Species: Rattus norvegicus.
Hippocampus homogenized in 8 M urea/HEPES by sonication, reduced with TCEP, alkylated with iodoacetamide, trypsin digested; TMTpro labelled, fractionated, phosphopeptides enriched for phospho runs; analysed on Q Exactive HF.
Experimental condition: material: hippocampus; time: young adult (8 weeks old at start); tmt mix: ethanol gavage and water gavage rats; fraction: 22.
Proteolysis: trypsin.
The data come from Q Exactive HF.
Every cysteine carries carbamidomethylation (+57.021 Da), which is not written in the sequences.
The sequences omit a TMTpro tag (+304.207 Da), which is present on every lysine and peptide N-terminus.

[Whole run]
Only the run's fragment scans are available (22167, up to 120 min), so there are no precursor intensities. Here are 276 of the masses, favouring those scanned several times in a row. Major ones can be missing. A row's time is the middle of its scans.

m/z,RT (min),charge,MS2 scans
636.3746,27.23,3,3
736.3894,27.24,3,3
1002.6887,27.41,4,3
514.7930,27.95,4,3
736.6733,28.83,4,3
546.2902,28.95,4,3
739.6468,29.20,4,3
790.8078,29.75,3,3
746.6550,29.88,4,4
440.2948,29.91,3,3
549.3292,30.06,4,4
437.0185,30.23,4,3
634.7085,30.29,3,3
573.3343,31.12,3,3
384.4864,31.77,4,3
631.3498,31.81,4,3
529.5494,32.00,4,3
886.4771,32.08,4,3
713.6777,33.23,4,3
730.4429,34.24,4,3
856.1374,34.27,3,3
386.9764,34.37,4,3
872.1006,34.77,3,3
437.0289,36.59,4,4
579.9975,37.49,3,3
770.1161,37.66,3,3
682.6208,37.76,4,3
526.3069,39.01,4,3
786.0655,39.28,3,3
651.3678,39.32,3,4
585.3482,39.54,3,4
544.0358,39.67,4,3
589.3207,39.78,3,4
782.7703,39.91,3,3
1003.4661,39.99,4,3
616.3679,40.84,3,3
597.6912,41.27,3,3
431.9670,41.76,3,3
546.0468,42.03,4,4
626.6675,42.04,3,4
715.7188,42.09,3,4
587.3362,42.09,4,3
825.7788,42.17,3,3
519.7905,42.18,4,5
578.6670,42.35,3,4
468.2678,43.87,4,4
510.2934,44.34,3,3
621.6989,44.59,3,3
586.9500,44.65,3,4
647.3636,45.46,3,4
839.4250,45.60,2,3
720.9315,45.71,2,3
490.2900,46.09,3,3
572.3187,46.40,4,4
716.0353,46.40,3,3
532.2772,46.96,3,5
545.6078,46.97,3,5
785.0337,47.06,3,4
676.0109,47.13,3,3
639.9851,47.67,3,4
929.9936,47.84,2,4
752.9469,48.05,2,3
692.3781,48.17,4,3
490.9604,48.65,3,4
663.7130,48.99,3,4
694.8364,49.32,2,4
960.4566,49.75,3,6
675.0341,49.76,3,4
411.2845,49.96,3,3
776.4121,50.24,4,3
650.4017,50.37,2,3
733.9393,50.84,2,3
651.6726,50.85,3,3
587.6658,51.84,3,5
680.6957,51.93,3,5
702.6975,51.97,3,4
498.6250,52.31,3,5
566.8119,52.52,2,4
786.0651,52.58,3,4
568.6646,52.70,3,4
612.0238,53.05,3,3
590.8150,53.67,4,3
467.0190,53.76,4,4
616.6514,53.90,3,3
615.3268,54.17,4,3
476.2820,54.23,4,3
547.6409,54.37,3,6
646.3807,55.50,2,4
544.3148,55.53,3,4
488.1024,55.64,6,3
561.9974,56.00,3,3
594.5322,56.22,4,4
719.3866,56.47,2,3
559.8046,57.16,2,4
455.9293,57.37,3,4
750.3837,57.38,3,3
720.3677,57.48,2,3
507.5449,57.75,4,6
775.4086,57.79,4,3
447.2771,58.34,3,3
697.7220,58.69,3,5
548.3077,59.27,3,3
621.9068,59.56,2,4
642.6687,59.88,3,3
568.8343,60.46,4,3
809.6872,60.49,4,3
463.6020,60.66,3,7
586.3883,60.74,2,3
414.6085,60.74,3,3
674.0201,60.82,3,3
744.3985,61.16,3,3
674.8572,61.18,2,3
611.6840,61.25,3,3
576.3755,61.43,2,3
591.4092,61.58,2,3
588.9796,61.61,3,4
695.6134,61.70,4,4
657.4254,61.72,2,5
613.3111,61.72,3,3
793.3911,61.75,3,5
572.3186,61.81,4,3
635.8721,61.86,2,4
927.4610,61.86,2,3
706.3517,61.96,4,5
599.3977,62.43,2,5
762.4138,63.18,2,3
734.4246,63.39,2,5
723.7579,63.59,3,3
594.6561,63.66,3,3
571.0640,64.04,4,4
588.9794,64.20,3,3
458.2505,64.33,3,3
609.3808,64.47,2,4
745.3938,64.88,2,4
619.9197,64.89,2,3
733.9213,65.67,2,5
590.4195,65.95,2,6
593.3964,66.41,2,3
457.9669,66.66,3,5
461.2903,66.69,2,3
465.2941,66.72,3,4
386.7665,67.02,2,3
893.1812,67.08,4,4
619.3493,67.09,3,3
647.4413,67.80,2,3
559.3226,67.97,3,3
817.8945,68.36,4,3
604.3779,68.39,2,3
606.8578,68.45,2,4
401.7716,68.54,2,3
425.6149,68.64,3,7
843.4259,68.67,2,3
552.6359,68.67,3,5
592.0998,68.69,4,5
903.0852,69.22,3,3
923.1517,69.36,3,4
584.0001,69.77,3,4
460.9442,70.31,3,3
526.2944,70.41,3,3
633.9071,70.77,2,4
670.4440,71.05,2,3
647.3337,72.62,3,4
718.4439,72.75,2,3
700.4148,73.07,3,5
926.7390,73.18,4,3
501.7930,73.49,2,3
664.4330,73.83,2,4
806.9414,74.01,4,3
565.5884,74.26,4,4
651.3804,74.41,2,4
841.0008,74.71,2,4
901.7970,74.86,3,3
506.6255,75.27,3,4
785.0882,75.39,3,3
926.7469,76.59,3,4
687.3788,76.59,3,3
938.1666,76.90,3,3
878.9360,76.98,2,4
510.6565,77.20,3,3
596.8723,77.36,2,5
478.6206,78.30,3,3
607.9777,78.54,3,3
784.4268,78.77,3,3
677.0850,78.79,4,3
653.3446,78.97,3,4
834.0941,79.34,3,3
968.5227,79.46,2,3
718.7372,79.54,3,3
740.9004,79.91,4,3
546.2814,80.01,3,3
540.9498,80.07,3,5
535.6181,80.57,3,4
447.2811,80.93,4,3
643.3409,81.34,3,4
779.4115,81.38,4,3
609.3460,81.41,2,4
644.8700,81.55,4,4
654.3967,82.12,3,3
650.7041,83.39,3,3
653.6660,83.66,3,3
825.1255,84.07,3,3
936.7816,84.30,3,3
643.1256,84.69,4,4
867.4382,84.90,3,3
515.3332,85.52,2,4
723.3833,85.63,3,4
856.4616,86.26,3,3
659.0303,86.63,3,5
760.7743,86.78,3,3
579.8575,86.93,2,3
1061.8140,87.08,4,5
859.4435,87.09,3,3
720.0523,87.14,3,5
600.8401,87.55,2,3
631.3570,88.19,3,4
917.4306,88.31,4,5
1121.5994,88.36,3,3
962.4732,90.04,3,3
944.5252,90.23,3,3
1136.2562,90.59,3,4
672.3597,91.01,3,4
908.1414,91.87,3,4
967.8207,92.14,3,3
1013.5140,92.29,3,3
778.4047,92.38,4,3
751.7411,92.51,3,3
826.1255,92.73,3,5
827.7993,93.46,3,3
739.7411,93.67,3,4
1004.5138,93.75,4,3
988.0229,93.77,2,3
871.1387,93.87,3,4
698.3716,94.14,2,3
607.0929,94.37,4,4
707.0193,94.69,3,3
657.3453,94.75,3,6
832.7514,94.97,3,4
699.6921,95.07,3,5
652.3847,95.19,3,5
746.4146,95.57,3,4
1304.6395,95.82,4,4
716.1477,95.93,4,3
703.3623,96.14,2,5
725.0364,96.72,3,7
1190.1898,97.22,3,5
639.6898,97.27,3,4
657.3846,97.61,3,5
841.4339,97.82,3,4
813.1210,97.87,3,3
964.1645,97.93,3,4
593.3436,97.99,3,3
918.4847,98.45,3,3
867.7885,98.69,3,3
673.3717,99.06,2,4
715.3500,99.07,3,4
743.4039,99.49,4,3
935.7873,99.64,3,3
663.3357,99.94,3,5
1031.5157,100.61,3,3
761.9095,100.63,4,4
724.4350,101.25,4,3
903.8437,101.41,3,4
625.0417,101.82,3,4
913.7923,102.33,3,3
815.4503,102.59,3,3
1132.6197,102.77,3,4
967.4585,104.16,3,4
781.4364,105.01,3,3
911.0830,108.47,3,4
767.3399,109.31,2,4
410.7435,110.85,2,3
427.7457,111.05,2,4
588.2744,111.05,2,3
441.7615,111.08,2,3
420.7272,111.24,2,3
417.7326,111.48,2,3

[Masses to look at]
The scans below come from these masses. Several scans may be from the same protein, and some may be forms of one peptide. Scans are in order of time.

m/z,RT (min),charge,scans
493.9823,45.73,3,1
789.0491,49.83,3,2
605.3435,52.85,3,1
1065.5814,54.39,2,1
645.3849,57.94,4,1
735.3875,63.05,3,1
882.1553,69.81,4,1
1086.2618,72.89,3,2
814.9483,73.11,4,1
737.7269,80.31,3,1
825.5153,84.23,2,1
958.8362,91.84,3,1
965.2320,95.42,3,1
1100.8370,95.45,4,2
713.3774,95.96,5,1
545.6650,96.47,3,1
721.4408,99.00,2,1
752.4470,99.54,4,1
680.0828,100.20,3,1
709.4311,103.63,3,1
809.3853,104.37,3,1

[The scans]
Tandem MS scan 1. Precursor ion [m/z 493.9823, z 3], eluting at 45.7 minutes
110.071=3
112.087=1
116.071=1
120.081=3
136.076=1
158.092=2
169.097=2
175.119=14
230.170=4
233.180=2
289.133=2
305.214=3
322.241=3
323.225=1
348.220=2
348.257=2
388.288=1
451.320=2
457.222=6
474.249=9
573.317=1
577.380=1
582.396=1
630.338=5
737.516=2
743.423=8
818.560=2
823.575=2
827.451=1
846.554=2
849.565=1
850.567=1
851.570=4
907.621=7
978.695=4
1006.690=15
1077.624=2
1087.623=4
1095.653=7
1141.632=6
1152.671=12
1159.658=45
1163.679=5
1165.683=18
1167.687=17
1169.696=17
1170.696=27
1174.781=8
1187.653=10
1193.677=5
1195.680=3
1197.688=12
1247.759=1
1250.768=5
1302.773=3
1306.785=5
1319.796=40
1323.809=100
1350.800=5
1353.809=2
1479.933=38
Fragment annotation:
imm. R-NH3	112.087
y1-NH3	158.092
y1	175.119
y2-NH3	289.133
intact tag	305.214
y4-NH3	457.222
y4	474.249
y5	573.317
y6	630.338
b1	737.516
y7	743.423
b3	907.621
a4	978.695
b4	1006.690
b6	1174.781
precursor	1479.933
Match: KLGVPAMR
Certainty: very high
Close rivals: none found

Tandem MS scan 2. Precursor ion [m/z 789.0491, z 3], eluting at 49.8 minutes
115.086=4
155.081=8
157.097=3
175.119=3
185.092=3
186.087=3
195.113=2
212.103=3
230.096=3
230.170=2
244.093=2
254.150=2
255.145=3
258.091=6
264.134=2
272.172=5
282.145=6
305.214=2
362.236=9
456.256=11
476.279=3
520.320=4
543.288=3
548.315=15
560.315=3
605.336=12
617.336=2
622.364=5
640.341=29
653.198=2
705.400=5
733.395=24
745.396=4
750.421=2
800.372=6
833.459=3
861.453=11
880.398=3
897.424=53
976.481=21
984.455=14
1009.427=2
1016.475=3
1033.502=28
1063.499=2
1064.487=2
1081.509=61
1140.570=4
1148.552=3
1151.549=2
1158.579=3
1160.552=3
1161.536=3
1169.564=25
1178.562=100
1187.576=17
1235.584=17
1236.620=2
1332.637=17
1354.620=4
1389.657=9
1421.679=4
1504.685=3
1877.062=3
Fragment annotation:
int(GP)	155.081
int(PS-CO)	157.097
y1	175.119
int(PS)	185.092
int(GQ)	186.087
int(PP)	195.113
int(GPG)	212.103
int(PC-CO)	230.096
int(QD)	244.093
y2-NH3	255.145
int(PC)	258.091
int(PPS-H2O)	264.134
y2	272.172
int(PPS)	282.145
intact tag	305.214
b1	362.236
y4	456.256
a2	520.320
y5	543.288
b2	548.315
b3	605.336
y6	640.341
a4	705.400
b4	733.395
y7	800.372
a5	833.459
b5	861.453
y8-NH3	880.398
y8	897.424
b6	976.481
y9	984.455
b7-NH3	1016.475
b7	1033.502
y10-H2O	1063.499
y10-NH3	1064.487
y10	1081.509
y11-H2O	1160.552
y11-NH3	1161.536
b9-H2O	1169.564
y11	1178.562
b9	1187.576
y12	1235.584
y13	1332.637
y14	1389.657
y15	1504.685
Match: GWGQQDGPGPPSPCPSPSPR
Certainty: very high
Close rivals: none found

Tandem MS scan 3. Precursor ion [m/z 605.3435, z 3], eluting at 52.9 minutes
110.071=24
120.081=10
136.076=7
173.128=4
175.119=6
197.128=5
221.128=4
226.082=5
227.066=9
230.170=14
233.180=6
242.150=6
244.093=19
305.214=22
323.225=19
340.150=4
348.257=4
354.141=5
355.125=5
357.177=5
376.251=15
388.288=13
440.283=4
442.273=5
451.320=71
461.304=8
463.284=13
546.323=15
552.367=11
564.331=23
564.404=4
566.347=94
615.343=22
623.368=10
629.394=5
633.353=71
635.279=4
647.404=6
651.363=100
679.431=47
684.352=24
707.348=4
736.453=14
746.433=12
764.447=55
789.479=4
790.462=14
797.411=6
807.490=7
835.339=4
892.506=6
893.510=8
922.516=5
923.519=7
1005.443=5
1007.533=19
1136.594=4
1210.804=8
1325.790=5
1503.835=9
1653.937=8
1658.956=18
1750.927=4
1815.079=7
Fragment annotation:
int(LQ)	242.150
int(QD)	244.093
intact tag	305.214
a1	348.257
int(LQD)	357.177
b1	376.251
y1	451.320
b2	463.284
b3-H2O	546.323
b3	564.331
y2	566.347
a4	623.368
b4-H2O	633.353
b4	651.363
y3	679.431
a5	736.453
b5-H2O	746.433
b5	764.447
y4-H2O	789.479
y4-NH3	790.462
y4	807.490
b6	892.506
y5	922.516
b7	1007.533
Match: ASTSLQDQLDK
Certainty: very high
Close rivals: none found

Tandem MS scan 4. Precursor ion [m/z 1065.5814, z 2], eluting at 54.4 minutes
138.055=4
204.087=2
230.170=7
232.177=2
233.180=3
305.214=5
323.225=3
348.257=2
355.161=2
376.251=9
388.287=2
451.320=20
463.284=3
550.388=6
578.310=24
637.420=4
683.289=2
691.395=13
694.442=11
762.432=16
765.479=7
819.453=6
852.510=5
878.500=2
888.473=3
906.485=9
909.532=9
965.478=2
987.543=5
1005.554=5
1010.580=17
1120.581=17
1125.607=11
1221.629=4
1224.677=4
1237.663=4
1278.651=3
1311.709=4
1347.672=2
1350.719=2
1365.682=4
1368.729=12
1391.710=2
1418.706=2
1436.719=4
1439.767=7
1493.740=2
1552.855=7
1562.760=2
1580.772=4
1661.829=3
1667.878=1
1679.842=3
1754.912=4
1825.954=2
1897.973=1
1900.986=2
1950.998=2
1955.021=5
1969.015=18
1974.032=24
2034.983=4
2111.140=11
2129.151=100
Fragment annotation:
intact tag	305.214
a1	348.257
b1	376.251
y1	451.320
b2	463.284
y2	550.388
b3	578.310
y3	637.420
b4	691.395
y4	694.442
b5	762.432
y5	765.479
b6	819.453
y6	852.510
b7-H2O	888.473
b7	906.485
y7	909.532
b8-H2O	987.543
b8	1005.554
y8	1010.580
b9	1120.581
y9	1125.607
b10	1221.629
y10	1224.677
b11	1278.651
y11	1311.709
b12-H2O	1347.672
y12-H2O	1350.719
b12	1365.682
y12	1368.729
b13-H2O	1418.706
b13	1436.719
y13	1439.767
b14	1493.740
y14	1552.855
b15-H2O	1562.760
b15	1580.772
b16-H2O	1661.829
y15	1667.878
b16	1679.842
y16	1754.912
Match: ASDLAGSVDTGSAGSVK
Certainty: very high
Close rivals: none found

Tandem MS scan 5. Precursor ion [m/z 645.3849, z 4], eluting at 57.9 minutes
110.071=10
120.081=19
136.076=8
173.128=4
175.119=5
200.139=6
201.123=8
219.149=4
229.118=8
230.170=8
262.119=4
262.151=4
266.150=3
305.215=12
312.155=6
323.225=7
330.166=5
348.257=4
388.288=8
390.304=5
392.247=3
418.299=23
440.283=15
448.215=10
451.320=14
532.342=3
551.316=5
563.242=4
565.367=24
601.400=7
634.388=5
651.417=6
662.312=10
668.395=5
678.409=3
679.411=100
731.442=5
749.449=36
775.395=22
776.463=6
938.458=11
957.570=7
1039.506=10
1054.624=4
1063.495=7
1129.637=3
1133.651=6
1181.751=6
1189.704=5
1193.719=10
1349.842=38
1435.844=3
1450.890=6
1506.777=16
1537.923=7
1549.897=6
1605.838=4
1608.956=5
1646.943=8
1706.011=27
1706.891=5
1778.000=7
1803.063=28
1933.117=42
Fragment annotation:
imm. F	120.081
int(FN)	262.119
int(PPA)	266.150
intact tag	305.215
a1	390.304
b1	418.299
y1	451.320
b2	565.367
int(PAK)	601.400
y3-H2O	634.388
a3	651.417
b3	679.411
y4-H2O	731.442
y4	749.449
b4	776.463
y5	1181.751
y7	1349.842
y8	1450.890
y9	1537.923
y10	1608.956
y11	1706.011
y12	1803.063
Match: LFNPPPASTPAKPSNK
Certainty: very high
Close rivals: none found

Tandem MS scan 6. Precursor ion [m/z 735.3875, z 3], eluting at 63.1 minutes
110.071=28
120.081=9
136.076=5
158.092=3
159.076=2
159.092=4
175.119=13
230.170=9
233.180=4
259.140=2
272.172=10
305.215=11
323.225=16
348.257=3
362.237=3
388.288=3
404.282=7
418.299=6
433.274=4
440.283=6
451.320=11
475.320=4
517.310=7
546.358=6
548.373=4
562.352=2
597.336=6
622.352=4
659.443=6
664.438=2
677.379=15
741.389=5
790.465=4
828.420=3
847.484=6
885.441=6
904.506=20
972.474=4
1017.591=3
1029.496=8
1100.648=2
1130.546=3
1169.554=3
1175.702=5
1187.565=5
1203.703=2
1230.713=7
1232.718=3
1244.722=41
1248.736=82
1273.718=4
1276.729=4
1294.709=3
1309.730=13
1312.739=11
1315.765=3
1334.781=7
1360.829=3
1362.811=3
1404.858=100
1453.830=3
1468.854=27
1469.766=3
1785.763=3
Fragment annotation:
y1-NH3	158.092
y1	175.119
y2	272.172
intact tag	305.215
b1	404.282
b2	475.320
b3	562.352
y5	597.336
b4	677.379
y7	741.389
b5	790.465
y8	828.420
b6	847.484
y9	885.441
b7	904.506
y10	972.474
b8	1017.591
y11	1029.496
y12	1130.546
y13-H2O	1169.554
y13	1187.565
Match: VASDLGGLGTGSGSGSPVEPR
Certainty: very high
Close rivals: none found

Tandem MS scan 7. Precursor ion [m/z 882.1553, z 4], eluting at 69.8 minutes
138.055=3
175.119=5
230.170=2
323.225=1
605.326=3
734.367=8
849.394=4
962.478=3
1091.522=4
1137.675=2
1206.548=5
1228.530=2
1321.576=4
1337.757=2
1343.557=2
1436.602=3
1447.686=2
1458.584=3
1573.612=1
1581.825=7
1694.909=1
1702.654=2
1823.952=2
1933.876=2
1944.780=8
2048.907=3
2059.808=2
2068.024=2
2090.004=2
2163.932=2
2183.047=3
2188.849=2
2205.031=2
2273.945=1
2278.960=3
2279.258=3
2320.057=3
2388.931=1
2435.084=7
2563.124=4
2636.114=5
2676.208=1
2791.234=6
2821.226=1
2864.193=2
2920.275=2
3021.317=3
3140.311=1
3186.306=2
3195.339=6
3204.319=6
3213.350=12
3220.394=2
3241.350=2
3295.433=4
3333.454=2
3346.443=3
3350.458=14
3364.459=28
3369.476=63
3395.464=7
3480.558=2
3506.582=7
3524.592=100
Fragment annotation:
y1	175.119
y5	605.326
y6	734.367
y7	849.394
y8	962.478
y9	1091.522
b5	1137.675
y10	1206.548
y11	1321.576
b7	1337.757
y12	1458.584
y13	1573.612
b9	1581.825
b10	1694.909
y14	1702.654
b11	1823.952
y16	1944.780
y17	2059.808
b13	2068.024
y18	2188.849
b14	2205.031
b15	2320.057
y20	2388.931
b16	2435.084
y21	2821.226
y23	3021.317
b24-H2O	3333.454
Match: AEAEKAEEDLEEDDDDELDETLSER with a sodium ion in place of a proton (+21.982 Da); the site is not settled
Certainty: high
Close rivals: none found

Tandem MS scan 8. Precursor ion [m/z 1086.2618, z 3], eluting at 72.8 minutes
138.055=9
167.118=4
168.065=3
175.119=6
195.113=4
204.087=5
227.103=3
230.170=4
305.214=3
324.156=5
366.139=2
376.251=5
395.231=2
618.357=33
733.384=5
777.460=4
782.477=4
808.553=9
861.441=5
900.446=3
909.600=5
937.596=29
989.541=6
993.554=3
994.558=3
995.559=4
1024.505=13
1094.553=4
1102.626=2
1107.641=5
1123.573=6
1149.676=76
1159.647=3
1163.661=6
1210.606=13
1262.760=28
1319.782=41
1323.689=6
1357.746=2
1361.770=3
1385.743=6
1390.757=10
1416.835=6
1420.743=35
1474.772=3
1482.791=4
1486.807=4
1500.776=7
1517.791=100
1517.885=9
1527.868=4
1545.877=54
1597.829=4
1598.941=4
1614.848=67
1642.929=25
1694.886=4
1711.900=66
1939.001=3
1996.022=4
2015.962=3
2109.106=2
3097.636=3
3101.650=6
Fragment annotation:
int(PP-CO)	167.118
y1	175.119
int(PP)	195.113
int(EP)	227.103
intact tag	305.214
int(PEP)	324.156
b1	376.251
int(PPLS)	395.231
y6	618.357
y7	733.384
b2	808.553
y8	861.441
a3	909.600
b3	937.596
y9	1024.505
y10	1123.573
b5	1149.676
y11	1210.606
b6	1262.760
b7	1319.782
y12	1323.689
b8	1416.835
y13	1420.743
y14-NH3	1500.776
y14	1517.791
a9	1517.885
b9-H2O	1527.868
b9	1545.877
y15-NH3	1597.829
y15	1614.848
b10	1642.929
y16-NH3	1694.886
y16	1711.900
Match: AKEPDIGPEPPPPLSVYQN[+0.9840]GTATIR
Certainty: very high
Close rivals: none found

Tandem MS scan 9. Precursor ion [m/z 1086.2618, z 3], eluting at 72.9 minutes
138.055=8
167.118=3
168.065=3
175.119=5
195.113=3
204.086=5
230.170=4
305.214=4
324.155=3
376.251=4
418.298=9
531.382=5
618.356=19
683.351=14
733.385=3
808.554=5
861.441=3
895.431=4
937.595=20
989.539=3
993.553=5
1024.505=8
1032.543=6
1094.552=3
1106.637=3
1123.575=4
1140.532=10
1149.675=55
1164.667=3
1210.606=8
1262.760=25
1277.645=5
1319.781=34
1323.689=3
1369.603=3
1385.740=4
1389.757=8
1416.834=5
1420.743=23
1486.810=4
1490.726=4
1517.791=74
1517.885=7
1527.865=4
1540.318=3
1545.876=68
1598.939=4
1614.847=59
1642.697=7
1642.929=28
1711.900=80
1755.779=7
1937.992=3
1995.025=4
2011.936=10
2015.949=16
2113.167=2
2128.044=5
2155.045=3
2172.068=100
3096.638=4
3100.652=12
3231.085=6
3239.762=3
Same precursor as scan 8 and at about the same time. The peaks in common include that scan's y9, y10, y11, y12, y13, y14, y15 and y16.
Fragment annotation:
int(PP-CO)	167.118
y1	175.119
int(PP)	195.113
intact tag	305.214
int(PEP)	324.155
b1	376.251
y6	618.356
y7	733.385
b2	808.554
y8	861.441
b3	937.595
y9	1024.505
y10	1123.575
b5	1149.675
y11	1210.606
b6	1262.760
b7	1319.781
y12	1323.689
b8	1416.834
y13	1420.743
y14	1517.791
a9	1517.885
b9-H2O	1527.865
b9	1545.876
y15	1614.847
b10	1642.929
y16	1711.900
y18	1937.992
y19	1995.025
Match: AKEPDIGPEPPPPLSVYQN[+0.9840]GTATIR
Certainty: very high
Close rivals: none found

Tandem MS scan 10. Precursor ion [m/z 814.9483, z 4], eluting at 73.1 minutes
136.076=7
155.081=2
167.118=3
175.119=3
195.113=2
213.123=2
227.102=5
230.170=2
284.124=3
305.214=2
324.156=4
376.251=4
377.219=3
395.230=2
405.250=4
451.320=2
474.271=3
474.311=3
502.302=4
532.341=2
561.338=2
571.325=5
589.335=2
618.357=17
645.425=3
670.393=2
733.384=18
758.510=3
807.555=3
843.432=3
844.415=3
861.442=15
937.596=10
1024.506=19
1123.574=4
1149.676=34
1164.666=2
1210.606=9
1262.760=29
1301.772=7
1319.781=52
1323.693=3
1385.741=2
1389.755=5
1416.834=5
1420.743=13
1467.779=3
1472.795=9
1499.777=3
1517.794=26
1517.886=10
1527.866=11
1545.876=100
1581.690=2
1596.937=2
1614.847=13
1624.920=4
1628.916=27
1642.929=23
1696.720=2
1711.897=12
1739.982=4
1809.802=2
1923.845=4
Same neutral mass as scan 8, at another charge and at about the same time. The peaks in common include that scan's y9, y10, y11, y12, y13, y14, y15 and y16.
Fragment annotation:
imm. Y	136.076
int(GP)	155.081
int(PP-CO)	167.118
y1	175.119
int(PP)	195.113
int(EP)	227.102
int(GPE)	284.124
intact tag	305.214
int(PEP)	324.156
b1	376.251
int(PPLS)	395.230
int(PPPL)	405.250
int(PPPPL)	502.302
y5	561.338
int(PPPPLS)	589.335
y6	618.357
y7	733.384
y8-H2O	843.432
y8-NH3	844.415
y8	861.442
b3	937.596
y9	1024.506
y10	1123.574
b5	1149.676
y11	1210.606
b6	1262.760
b7-H2O	1301.772
b7	1319.781
y12	1323.693
b8	1416.834
y13	1420.743
y14-H2O	1499.777
y14	1517.794
a9	1517.886
b9-H2O	1527.866
b9	1545.876
y15	1614.847
b10-H2O	1624.920
b10	1642.929
y16	1711.897
b11	1739.982
Match: AKEPDIGPEPPPPLSVYQN[+0.9840]GTATIR
Certainty: very high
Close rivals: none found

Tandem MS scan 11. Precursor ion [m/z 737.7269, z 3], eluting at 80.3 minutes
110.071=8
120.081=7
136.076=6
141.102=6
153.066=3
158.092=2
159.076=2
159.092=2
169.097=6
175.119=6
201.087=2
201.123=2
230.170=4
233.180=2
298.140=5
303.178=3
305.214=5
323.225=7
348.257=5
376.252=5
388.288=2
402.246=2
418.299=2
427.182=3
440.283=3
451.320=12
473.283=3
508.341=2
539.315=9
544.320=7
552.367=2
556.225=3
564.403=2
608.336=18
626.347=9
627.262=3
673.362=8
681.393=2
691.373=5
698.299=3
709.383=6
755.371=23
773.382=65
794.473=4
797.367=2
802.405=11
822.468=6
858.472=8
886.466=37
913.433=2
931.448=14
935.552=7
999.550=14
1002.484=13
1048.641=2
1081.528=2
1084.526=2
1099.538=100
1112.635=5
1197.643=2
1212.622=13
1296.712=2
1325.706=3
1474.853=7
Fragment annotation:
imm. Y	136.076
int(PA-CO)	141.102
y1-NH3	158.092
int(PA)	169.097
y1	175.119
int(AE)	201.087
int(PAE)	298.140
y3	303.178
intact tag	305.214
a1	348.257
b1	376.252
y4	402.246
int(PAEE)	427.182
y5	473.283
b2	539.315
y6	544.320
int(PAEEE)	556.225
b3-H2O	608.336
b3	626.347
int(PAEEEA)	627.262
y7	673.362
b4-CH4SO	709.383
b4-H2O	755.371
b4	773.382
y8	802.405
b5-CH4SO	822.468
a5	858.472
b5	886.466
y9-H2O	913.433
y9	931.448
b6-CH4SO	935.552
b6	999.550
y10	1002.484
b7-CH4SO	1048.641
y11-H2O	1081.528
y11	1099.538
b7	1112.635
y12	1212.622
y13	1325.706
Match: AYSM[+15.9949]ILLPAEEEAAVGAR
Certainty: very high
Close rivals: none found

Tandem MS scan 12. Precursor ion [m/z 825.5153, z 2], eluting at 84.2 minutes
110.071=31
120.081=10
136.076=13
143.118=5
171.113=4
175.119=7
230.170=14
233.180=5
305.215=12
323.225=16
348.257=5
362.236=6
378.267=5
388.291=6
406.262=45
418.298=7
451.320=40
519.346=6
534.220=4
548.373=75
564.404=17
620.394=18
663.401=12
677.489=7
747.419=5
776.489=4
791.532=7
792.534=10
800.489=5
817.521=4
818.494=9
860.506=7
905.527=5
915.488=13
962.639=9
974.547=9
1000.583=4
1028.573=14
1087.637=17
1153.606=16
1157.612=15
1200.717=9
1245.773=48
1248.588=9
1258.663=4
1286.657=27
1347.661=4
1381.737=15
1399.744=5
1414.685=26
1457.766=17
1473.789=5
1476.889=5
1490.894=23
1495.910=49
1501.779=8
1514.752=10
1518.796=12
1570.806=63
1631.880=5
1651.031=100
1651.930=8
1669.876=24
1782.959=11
Fragment annotation:
intact tag	305.215
a1	378.267
b1	406.262
y1	451.320
y2	564.404
y3	677.489
y4	791.532
Match: TPWGINIIK
Certainty: high
Close rivals: none found

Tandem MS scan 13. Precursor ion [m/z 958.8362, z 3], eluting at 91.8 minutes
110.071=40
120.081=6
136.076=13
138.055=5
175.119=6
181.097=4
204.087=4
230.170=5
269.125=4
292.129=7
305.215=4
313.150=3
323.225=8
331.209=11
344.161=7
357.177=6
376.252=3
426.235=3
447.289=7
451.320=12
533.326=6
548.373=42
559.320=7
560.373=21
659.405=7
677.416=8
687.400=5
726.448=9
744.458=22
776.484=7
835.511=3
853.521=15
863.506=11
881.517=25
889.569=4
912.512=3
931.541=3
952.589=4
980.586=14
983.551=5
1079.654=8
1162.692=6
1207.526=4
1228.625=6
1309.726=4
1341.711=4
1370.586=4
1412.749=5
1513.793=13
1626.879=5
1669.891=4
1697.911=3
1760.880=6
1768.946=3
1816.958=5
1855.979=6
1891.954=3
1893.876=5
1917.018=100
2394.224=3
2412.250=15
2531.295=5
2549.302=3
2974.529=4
Fragment annotation:
imm. Y	136.076
y1	175.119
intact tag	305.215
b2	533.326
a4	659.405
b4	687.400
b6	912.512
b7	983.551
y18	1891.954
Match: DLPGPQAPPASGLQGLDDIGYIGYR
Certainty: low
Close rivals: none found

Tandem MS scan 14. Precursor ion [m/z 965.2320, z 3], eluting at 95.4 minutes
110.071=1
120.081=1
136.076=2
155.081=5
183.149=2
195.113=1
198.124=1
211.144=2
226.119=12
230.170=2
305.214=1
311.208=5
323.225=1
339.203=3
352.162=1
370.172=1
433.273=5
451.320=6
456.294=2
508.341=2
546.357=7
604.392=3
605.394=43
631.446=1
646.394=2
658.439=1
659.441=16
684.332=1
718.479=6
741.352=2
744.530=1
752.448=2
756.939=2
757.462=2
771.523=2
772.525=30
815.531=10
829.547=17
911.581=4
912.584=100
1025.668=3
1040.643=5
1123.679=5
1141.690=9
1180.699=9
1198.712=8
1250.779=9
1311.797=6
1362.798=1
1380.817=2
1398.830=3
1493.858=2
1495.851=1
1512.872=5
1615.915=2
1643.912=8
Fragment annotation:
int(GP)	155.081
int(LP-CO)	183.149
int(PP)	195.113
int(LP)	211.144
int(PGA)	226.119
intact tag	305.214
int(PGAL)	339.203
int(GPNT)	370.172
b1	433.273
y1	451.320
y2	508.341
b2	546.357
y3	605.394
a3	631.446
b3	659.441
y4	718.479
a4	744.530
b4	772.525
y5	815.531
b5	829.547
y6	912.584
y7	1025.668
b7	1040.643
b8-H2O	1123.679
b8	1141.690
b9-H2O	1180.699
b9	1198.712
y10	1250.779
b10	1311.797
b11-H2O	1380.817
b11	1398.830
y13	1495.851
b13	1512.872
a14	1615.915
b14	1643.912
Match: QILLGPNTGLSGGMPGALPPLPGK
Certainty: very high
Close rivals: none found

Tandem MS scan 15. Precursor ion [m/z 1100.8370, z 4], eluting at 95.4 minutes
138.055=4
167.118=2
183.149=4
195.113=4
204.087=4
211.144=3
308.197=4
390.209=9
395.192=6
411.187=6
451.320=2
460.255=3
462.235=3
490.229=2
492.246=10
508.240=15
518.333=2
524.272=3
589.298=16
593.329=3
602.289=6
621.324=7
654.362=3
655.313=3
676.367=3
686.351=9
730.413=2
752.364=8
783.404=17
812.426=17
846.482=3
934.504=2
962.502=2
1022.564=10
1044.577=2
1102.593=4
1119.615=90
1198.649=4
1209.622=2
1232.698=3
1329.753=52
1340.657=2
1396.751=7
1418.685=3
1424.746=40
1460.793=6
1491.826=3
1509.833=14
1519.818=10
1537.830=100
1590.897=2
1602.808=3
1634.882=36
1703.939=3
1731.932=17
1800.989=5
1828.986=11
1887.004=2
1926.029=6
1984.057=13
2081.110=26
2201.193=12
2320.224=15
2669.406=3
Fragment annotation:
int(PP-CO)	167.118
int(LP-CO)	183.149
int(PP)	195.113
int(LP)	211.144
int(LPP)	308.197
y4	390.209
int(PPAE)	395.192
int(PPTD)	411.187
int(PPPPA)	460.255
int(PPPAE)	492.246
int(PPPTD)	508.240
int(PLPPL)	518.333
int(PPTDL)	524.272
int(PPPPAE)	589.298
y6	602.289
int(PPPTDL)	621.324
int(PPTDLM)	655.313
y8	812.426
y10	1022.564
b7	1044.577
y11-NH3	1102.593
y11	1119.615
b9	1198.649
y12	1232.698
y13	1329.753
a11	1396.751
b11	1424.746
y14	1460.793
a12	1509.833
b12-H2O	1519.818
b12	1537.830
b13	1634.882
a14	1703.939
b14	1731.932
a15	1800.989
b15	1828.986
y18	1887.004
b16	1926.029
y19	1984.057
y20	2081.110
b20	2320.224
y26	2669.406
Match: RPASEQAGPPELPPPPPPAEPPPTDLMPLPPLPLPDGSAR
Certainty: high
Close rivals: none found

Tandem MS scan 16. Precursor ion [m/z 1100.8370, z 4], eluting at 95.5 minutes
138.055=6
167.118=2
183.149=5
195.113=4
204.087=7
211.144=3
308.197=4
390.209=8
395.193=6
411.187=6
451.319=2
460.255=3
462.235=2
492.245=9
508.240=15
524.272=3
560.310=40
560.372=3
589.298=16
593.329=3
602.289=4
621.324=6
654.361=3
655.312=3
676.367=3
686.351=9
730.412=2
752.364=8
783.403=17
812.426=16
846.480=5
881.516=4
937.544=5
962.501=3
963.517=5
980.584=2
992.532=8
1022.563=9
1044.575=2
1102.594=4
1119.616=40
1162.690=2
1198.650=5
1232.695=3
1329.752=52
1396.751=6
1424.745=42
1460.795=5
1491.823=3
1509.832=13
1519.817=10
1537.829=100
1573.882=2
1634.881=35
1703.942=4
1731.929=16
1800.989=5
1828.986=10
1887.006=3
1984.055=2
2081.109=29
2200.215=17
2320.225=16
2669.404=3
Same precursor as scan 15 and at about the same time. Recurring here: scan 15's y11, y12, y13, y14, y18, y19, y20 and y26.
Fragment annotation:
int(PP-CO)	167.118
int(LP-CO)	183.149
int(PP)	195.113
int(LP)	211.144
int(LPP)	308.197
y4	390.209
int(PPAE)	395.193
int(PPTD)	411.187
int(PPPPA)	460.255
int(PPPAE)	492.245
int(PPPTD)	508.240
int(PPTDL)	524.272
y11 2+	560.310
int(PPPPAE)	589.298
y6	602.289
int(PPPTDL)	621.324
int(PPTDLM)	655.312
y8	812.426
b16 2+	963.517
y19 2+	992.532
y10	1022.563
b7	1044.575
y11-NH3	1102.594
y11	1119.616
b9	1198.650
y12	1232.695
y13	1329.752
a11	1396.751
b11	1424.745
y14	1460.795
a12	1509.832
b12-H2O	1519.817
b12	1537.829
y15	1573.882
b13	1634.881
a14	1703.942
b14	1731.929
a15	1800.989
b15	1828.986
y18	1887.006
y19	1984.055
y20	2081.109
b20	2320.225
y26	2669.404
Match: RPASEQAGPPELPPPPPPAEPPPTDLMPLPPLPLPDGSAR
Certainty: very high
Close rivals: none found

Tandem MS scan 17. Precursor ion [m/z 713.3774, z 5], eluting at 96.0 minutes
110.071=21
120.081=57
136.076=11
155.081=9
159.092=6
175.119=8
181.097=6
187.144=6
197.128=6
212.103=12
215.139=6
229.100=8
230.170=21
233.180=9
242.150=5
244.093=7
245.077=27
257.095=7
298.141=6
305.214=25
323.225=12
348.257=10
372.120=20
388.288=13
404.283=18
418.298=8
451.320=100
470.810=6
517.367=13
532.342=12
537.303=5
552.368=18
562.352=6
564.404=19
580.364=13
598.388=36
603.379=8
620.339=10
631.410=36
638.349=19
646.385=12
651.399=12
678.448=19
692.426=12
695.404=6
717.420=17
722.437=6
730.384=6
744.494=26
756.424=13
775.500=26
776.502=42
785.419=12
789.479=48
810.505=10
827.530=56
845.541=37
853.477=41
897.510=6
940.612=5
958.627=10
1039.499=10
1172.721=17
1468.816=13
Fragment annotation:
imm. F	120.081
int(PAE)	298.141
intact tag	305.214
y1	451.320
b2	537.303
y2-H2O	562.352
y2	580.364
b3-H2O	620.339
b3	638.349
y3	651.399
y4	722.437
b4	785.419
Match: MTTFQDSELSGELQAALSGPAEAGAAAAEK with an M+3 precursor
Certainty: low
Close rivals: none found

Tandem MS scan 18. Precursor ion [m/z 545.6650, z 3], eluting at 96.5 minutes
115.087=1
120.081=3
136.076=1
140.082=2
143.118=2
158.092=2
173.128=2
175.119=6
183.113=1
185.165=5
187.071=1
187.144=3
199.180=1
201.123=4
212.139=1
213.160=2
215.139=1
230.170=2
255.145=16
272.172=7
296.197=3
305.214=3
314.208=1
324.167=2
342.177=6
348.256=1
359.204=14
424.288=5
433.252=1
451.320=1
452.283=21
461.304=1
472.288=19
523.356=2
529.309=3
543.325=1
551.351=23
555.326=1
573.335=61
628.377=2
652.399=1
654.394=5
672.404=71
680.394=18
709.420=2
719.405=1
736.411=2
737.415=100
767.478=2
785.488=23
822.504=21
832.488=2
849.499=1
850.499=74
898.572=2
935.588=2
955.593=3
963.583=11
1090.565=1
Fragment annotation:
imm. F	120.081
y1-NH3	158.092
int(VT-CO)	173.128
y1	175.119
int(VT-H2O)	183.113
int(IV-CO)	185.165
int(EG)	187.071
int(TL-CO)	187.144
int(VT)	201.123
int(IV)	213.160
int(TL)	215.139
y2-NH3	255.145
y2	272.172
int(IVT-H2O)	296.197
intact tag	305.214
int(IVT)	314.208
y3-NH3	342.177
y3	359.204
a1	424.288
b1	452.283
y4	472.288
a2	523.356
b2	551.351
y5-H2O	555.326
y5	573.335
a3	652.399
y6-H2O	654.394
y6	672.404
b3	680.394
a4	709.420
b4-H2O	719.405
b4	737.415
y7-H2O	767.478
y7	785.488
a5	822.504
b5-H2O	832.488
b5	850.499
y8	898.572
a6	935.588
y9	955.593
b6	963.583
Match: FVEGLIVTLSPR
Certainty: very high
Close rivals: none found

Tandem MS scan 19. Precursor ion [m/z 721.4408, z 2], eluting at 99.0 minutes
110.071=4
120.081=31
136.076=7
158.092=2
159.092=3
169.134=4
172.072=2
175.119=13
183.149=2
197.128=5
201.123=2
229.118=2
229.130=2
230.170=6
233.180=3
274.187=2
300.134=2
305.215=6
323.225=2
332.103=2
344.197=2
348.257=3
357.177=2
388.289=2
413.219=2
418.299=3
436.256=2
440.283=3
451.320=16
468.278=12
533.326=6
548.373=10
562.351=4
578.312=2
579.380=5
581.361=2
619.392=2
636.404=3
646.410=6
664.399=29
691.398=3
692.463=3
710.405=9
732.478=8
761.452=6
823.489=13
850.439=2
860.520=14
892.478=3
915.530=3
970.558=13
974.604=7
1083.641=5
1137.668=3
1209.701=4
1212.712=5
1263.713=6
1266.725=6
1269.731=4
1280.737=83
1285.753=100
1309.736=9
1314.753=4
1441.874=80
Fragment annotation:
imm. F	120.081
imm. Y	136.076
y1-NH3	158.092
y1	175.119
y2-NH3	229.130
intact tag	305.215
a1	440.283
b1	468.278
b2	581.361
y5	619.392
b3	710.405
y6	732.478
b4	823.489
b5	970.558
y8	974.604
b6	1083.641
precursor	1441.874
Match: YLELFLLAR
Certainty: very high
Close rivals: none found

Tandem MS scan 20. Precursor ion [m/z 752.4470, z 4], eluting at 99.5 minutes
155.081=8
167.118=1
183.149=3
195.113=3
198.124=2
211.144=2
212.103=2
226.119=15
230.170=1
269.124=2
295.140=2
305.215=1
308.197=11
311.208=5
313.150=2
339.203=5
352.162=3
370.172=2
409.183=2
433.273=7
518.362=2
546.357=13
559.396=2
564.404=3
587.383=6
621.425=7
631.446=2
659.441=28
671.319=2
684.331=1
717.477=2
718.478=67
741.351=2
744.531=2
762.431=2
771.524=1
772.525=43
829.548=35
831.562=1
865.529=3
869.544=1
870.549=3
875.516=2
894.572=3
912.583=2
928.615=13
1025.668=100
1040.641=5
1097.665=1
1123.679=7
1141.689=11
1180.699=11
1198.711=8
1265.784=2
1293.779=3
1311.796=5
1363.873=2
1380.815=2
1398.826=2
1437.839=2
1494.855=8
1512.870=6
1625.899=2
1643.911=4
Against scan 14, the neutral mass is about 113.08 Da heavier. Shared peaks include that scan's b5, b7, b8, b9, b10, b11, b13 and b14. Shifted by that mass: that scan's y1 to 564.404 (y2 here), y2 to 621.425 (y3 here), y3 to 718.478 (y4 here), y4 to 831.562 (y5 here), y5 to 928.615 (y6 here).
Fragment annotation:
int(GP)	155.081
int(PP-CO)	167.118
int(LP-CO)	183.149
int(PP)	195.113
int(LP)	211.144
int(PN)	212.103
int(PGA)	226.119
int(GPN)	269.124
int(PNT-H2O)	295.140
intact tag	305.215
int(LPP)	308.197
int(PNT)	313.150
int(PGAL)	339.203
int(GPNT)	370.172
b1	433.273
a2	518.362
b2	546.357
y2	564.404
int(PGK)	587.383
y3	621.425
a3	631.446
b3	659.441
y4	718.478
a4	744.531
b4	772.525
b5	829.548
y5	831.562
int(PPLPGK)	894.572
y6	928.615
y7	1025.668
b7	1040.641
b8-H2O	1123.679
b8	1141.689
b9-H2O	1180.699
b9	1198.711
b10-H2O	1293.779
b10	1311.796
y11	1363.873
b11-H2O	1380.815
b11	1398.826
b12-H2O	1437.839
b13-H2O	1494.855
b13	1512.870
b14-H2O	1625.899
b14	1643.911
Match: QILLGPNTGLSGGMPGALPPLPGKI
Certainty: very high
Close rivals: none found

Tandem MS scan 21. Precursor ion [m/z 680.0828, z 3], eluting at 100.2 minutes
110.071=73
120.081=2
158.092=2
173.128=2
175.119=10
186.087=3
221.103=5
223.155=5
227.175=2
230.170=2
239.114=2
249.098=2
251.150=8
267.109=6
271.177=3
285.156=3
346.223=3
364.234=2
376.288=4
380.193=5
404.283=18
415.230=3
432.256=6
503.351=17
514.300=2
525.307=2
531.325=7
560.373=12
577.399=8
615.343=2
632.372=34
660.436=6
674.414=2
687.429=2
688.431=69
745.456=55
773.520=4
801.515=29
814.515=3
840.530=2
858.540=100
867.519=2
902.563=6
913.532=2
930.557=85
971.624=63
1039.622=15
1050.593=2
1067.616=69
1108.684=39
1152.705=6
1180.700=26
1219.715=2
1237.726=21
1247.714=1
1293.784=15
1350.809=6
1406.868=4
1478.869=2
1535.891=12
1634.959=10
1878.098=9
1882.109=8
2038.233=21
Fragment annotation:
imm. H	110.071
y1-NH3	158.092
y1	175.119
int(GQ)	186.087
int(HL-CO)	223.155
int(LL)	227.175
int(EH-CO)	239.114
int(EH-H2O)	249.098
int(HL)	251.150
int(EH)	267.109
y2-NH3	271.177
int(VGQ)	285.156
int(HLL)	364.234
a1	376.288
int(IEH)	380.193
b1	404.283
y4-NH3	415.230
y4	432.256
b2	503.351
y5-NH3	514.300
b7-H2O 2+	525.307
y5	531.325
b3	560.373
y6-NH3	615.343
y6	632.372
a4	660.436
precursor-NH3 3+	674.414
b4	688.431
y7	745.456
a5	773.520
b5	801.515
y8-H2O	840.530
y8	858.540
a6	902.563
b6-NH3	913.532
b6	930.557
y9	971.624
a7	1039.622
b7-NH3	1050.593
b7	1067.616
y10	1108.684
a8	1152.705
b8	1180.700
y11-H2O	1219.715
y11	1237.726
b9	1293.784
y12	1350.809
b10	1406.868
y13	1478.869
y14	1535.891
y15	1634.959
precursor	2038.233
Match: VVGQIEHLLITVGSLR
Certainty: very high
Close rivals: none found

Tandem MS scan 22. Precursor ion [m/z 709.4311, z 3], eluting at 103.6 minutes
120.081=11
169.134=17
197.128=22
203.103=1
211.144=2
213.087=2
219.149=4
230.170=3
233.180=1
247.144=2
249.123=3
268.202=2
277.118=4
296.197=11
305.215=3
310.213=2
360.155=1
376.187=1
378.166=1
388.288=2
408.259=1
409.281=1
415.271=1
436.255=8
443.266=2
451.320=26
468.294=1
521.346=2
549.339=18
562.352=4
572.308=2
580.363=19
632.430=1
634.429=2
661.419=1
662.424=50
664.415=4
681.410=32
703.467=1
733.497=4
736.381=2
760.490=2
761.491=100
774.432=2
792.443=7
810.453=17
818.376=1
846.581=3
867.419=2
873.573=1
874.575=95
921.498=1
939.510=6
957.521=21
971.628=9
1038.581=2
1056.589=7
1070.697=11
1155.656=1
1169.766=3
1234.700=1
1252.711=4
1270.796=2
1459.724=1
Fragment annotation:
imm. F	120.081
int(PV-CO)	169.134
int(PV)	197.128
int(LP)	211.144
int(VF-CO)	219.149
int(VF)	247.144
int(FE-CO)	249.123
int(FE)	277.118
int(PVV)	296.197
intact tag	305.215
int(VLP)	310.213
int(FET-H2O)	360.155
int(VFE)	376.187
int(FET)	378.166
a1	408.259
int(VLPV)	409.281
b1	436.255
int(PVVF)	443.266
y1	451.320
a2	521.346
b2	549.339
y2-H2O	562.352
int(PVVFE)	572.308
y2	580.363
a3	634.429
b3	662.424
y3	681.410
a4	733.497
b4	761.491
y4-H2O	792.443
y4	810.453
a5	846.581
b5	874.575
y5-H2O	939.510
y5	957.521
b6	971.628
y6-H2O	1038.581
y6	1056.589
b7	1070.697
y7	1155.656
b8	1169.766
y8-H2O	1234.700
y8	1252.711
Match: MILVLPVVFETEK
Certainty: very high
Close rivals: none found

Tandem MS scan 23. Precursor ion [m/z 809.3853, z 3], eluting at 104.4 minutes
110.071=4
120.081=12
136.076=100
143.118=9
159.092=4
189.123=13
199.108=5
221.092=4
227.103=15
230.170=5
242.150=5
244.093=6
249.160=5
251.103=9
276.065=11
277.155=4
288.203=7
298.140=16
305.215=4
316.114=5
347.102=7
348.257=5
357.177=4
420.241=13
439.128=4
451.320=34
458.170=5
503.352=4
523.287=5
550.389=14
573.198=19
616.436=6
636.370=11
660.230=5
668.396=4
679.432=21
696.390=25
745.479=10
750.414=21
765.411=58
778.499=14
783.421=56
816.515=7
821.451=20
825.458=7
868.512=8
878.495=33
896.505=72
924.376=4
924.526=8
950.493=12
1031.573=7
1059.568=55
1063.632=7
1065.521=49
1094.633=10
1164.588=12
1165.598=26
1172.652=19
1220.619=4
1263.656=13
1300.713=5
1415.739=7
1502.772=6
Fragment annotation:
imm. Y	136.076
y2	189.123
int(PE-CO)	199.108
int(YG)	221.092
int(PE)	227.103
int(LQ)	242.150
int(QD)	244.093
int(YL-CO)	249.160
int(CD)	276.065
int(YL)	277.155
int(PEA)	298.140
intact tag	305.215
int(ACD)	347.102
int(LQD)	357.177
b1	420.241
int(CDY)	439.128
int(PEAC)	458.170
int(PEACD)	573.198
a3	668.396
b3	696.390
b4-H2O	765.411
b4	783.421
a5	868.512
b5-H2O	878.495
b5	896.505
y8	924.376
a6	1031.573
b6	1059.568
b7	1172.652
b8	1300.713
b9	1415.739
b10	1502.772
Match: DYLSLYLQDSPEACDYGL
Certainty: very high
Close rivals: none found

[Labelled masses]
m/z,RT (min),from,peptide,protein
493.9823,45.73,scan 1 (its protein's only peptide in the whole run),KLGVPAMR,Map4 (rests on one peptide)
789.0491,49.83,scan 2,GWGQQDGPGPPSPCPSPSPR,Carmil2
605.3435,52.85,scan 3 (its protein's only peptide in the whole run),ASTSLQDQLDK,Stau2 (rests on one peptide)
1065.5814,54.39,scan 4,ASDLAGSVDTGSAGSVK,Caskin1
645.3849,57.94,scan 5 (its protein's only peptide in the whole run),LFNPPPASTPAKPSNK,Tapt1 (rests on one peptide)
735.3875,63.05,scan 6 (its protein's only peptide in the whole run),VASDLGGLGTGSGSGSPVEPR,Megf8 (rests on one peptide)
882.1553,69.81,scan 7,"AEAEKAEEDLEEDDDDELDETLSER and a sodium ion in place of a proton (+21.982 Da), position not fixed by the fragments",Tomm22
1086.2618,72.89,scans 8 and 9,AKEPDIGPEPPPPLSVYQN[+0.9840]GTATIR,Caskin1
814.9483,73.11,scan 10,AKEPDIGPEPPPPLSVYQN[+0.9840]GTATIR,Caskin1
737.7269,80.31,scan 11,AYSM[+15.9949]ILLPAEEEAAVGAR,Carmil2
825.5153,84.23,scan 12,TPWGINIIK,Arhgap23
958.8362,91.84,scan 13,DLPGPQAPPASGLQGLDDIGYIGYR (uncertain),"Arhgap23, if the peptide is right"
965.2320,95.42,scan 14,QILLGPNTGLSGGMPGALPPLPGK,Tomm22
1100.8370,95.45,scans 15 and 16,RPASEQAGPPELPPPPPPAEPPPTDLMPLPPLPLPDGSAR,Caskin1
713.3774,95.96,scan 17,MTTFQDSELSGELQAALSGPAEAGAAAAEK with an M+3 precursor (uncertain),"Caskin1, if the peptide is right"
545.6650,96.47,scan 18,FVEGLIVTLSPR,Sympk
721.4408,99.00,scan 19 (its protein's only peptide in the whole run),YLELFLLAR,Mybbp1a (rests on one peptide)
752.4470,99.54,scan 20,QILLGPNTGLSGGMPGALPPLPGKI,Tomm22
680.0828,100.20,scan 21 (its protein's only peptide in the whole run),VVGQIEHLLITVGSLR,Nrip3 (rests on one peptide)
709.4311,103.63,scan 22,MILVLPVVFETEK,Tomm22
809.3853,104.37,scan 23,DYLSLYLQDSPEACDYGL,Gsto1

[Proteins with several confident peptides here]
- Scans 2 and 11: 2 peptides of Capping protein regulator and myosin 1 linker 2 (Carmil2, A0A8I6AF10). These scans cover residues 1134-1151 and 1264-1283 of its 1395 residues.
- Scans 4, 8, 9, 10, 15 and 16: 3 peptides of Caskin-1 (Caskin1, Q8VHK2). These scans cover residues 987-1003, 1155-1179 and 1181-1220 of its 1430 residues. Scan 17 may belong here too.
- Scans 7, 14, 20 and 22: 4 peptides of Mitochondrial import receptor subunit TOM22 homolog (Tomm22, Q75Q41). These scans cover residues 23-47, 93-105 and 118-142 of its 142 residues.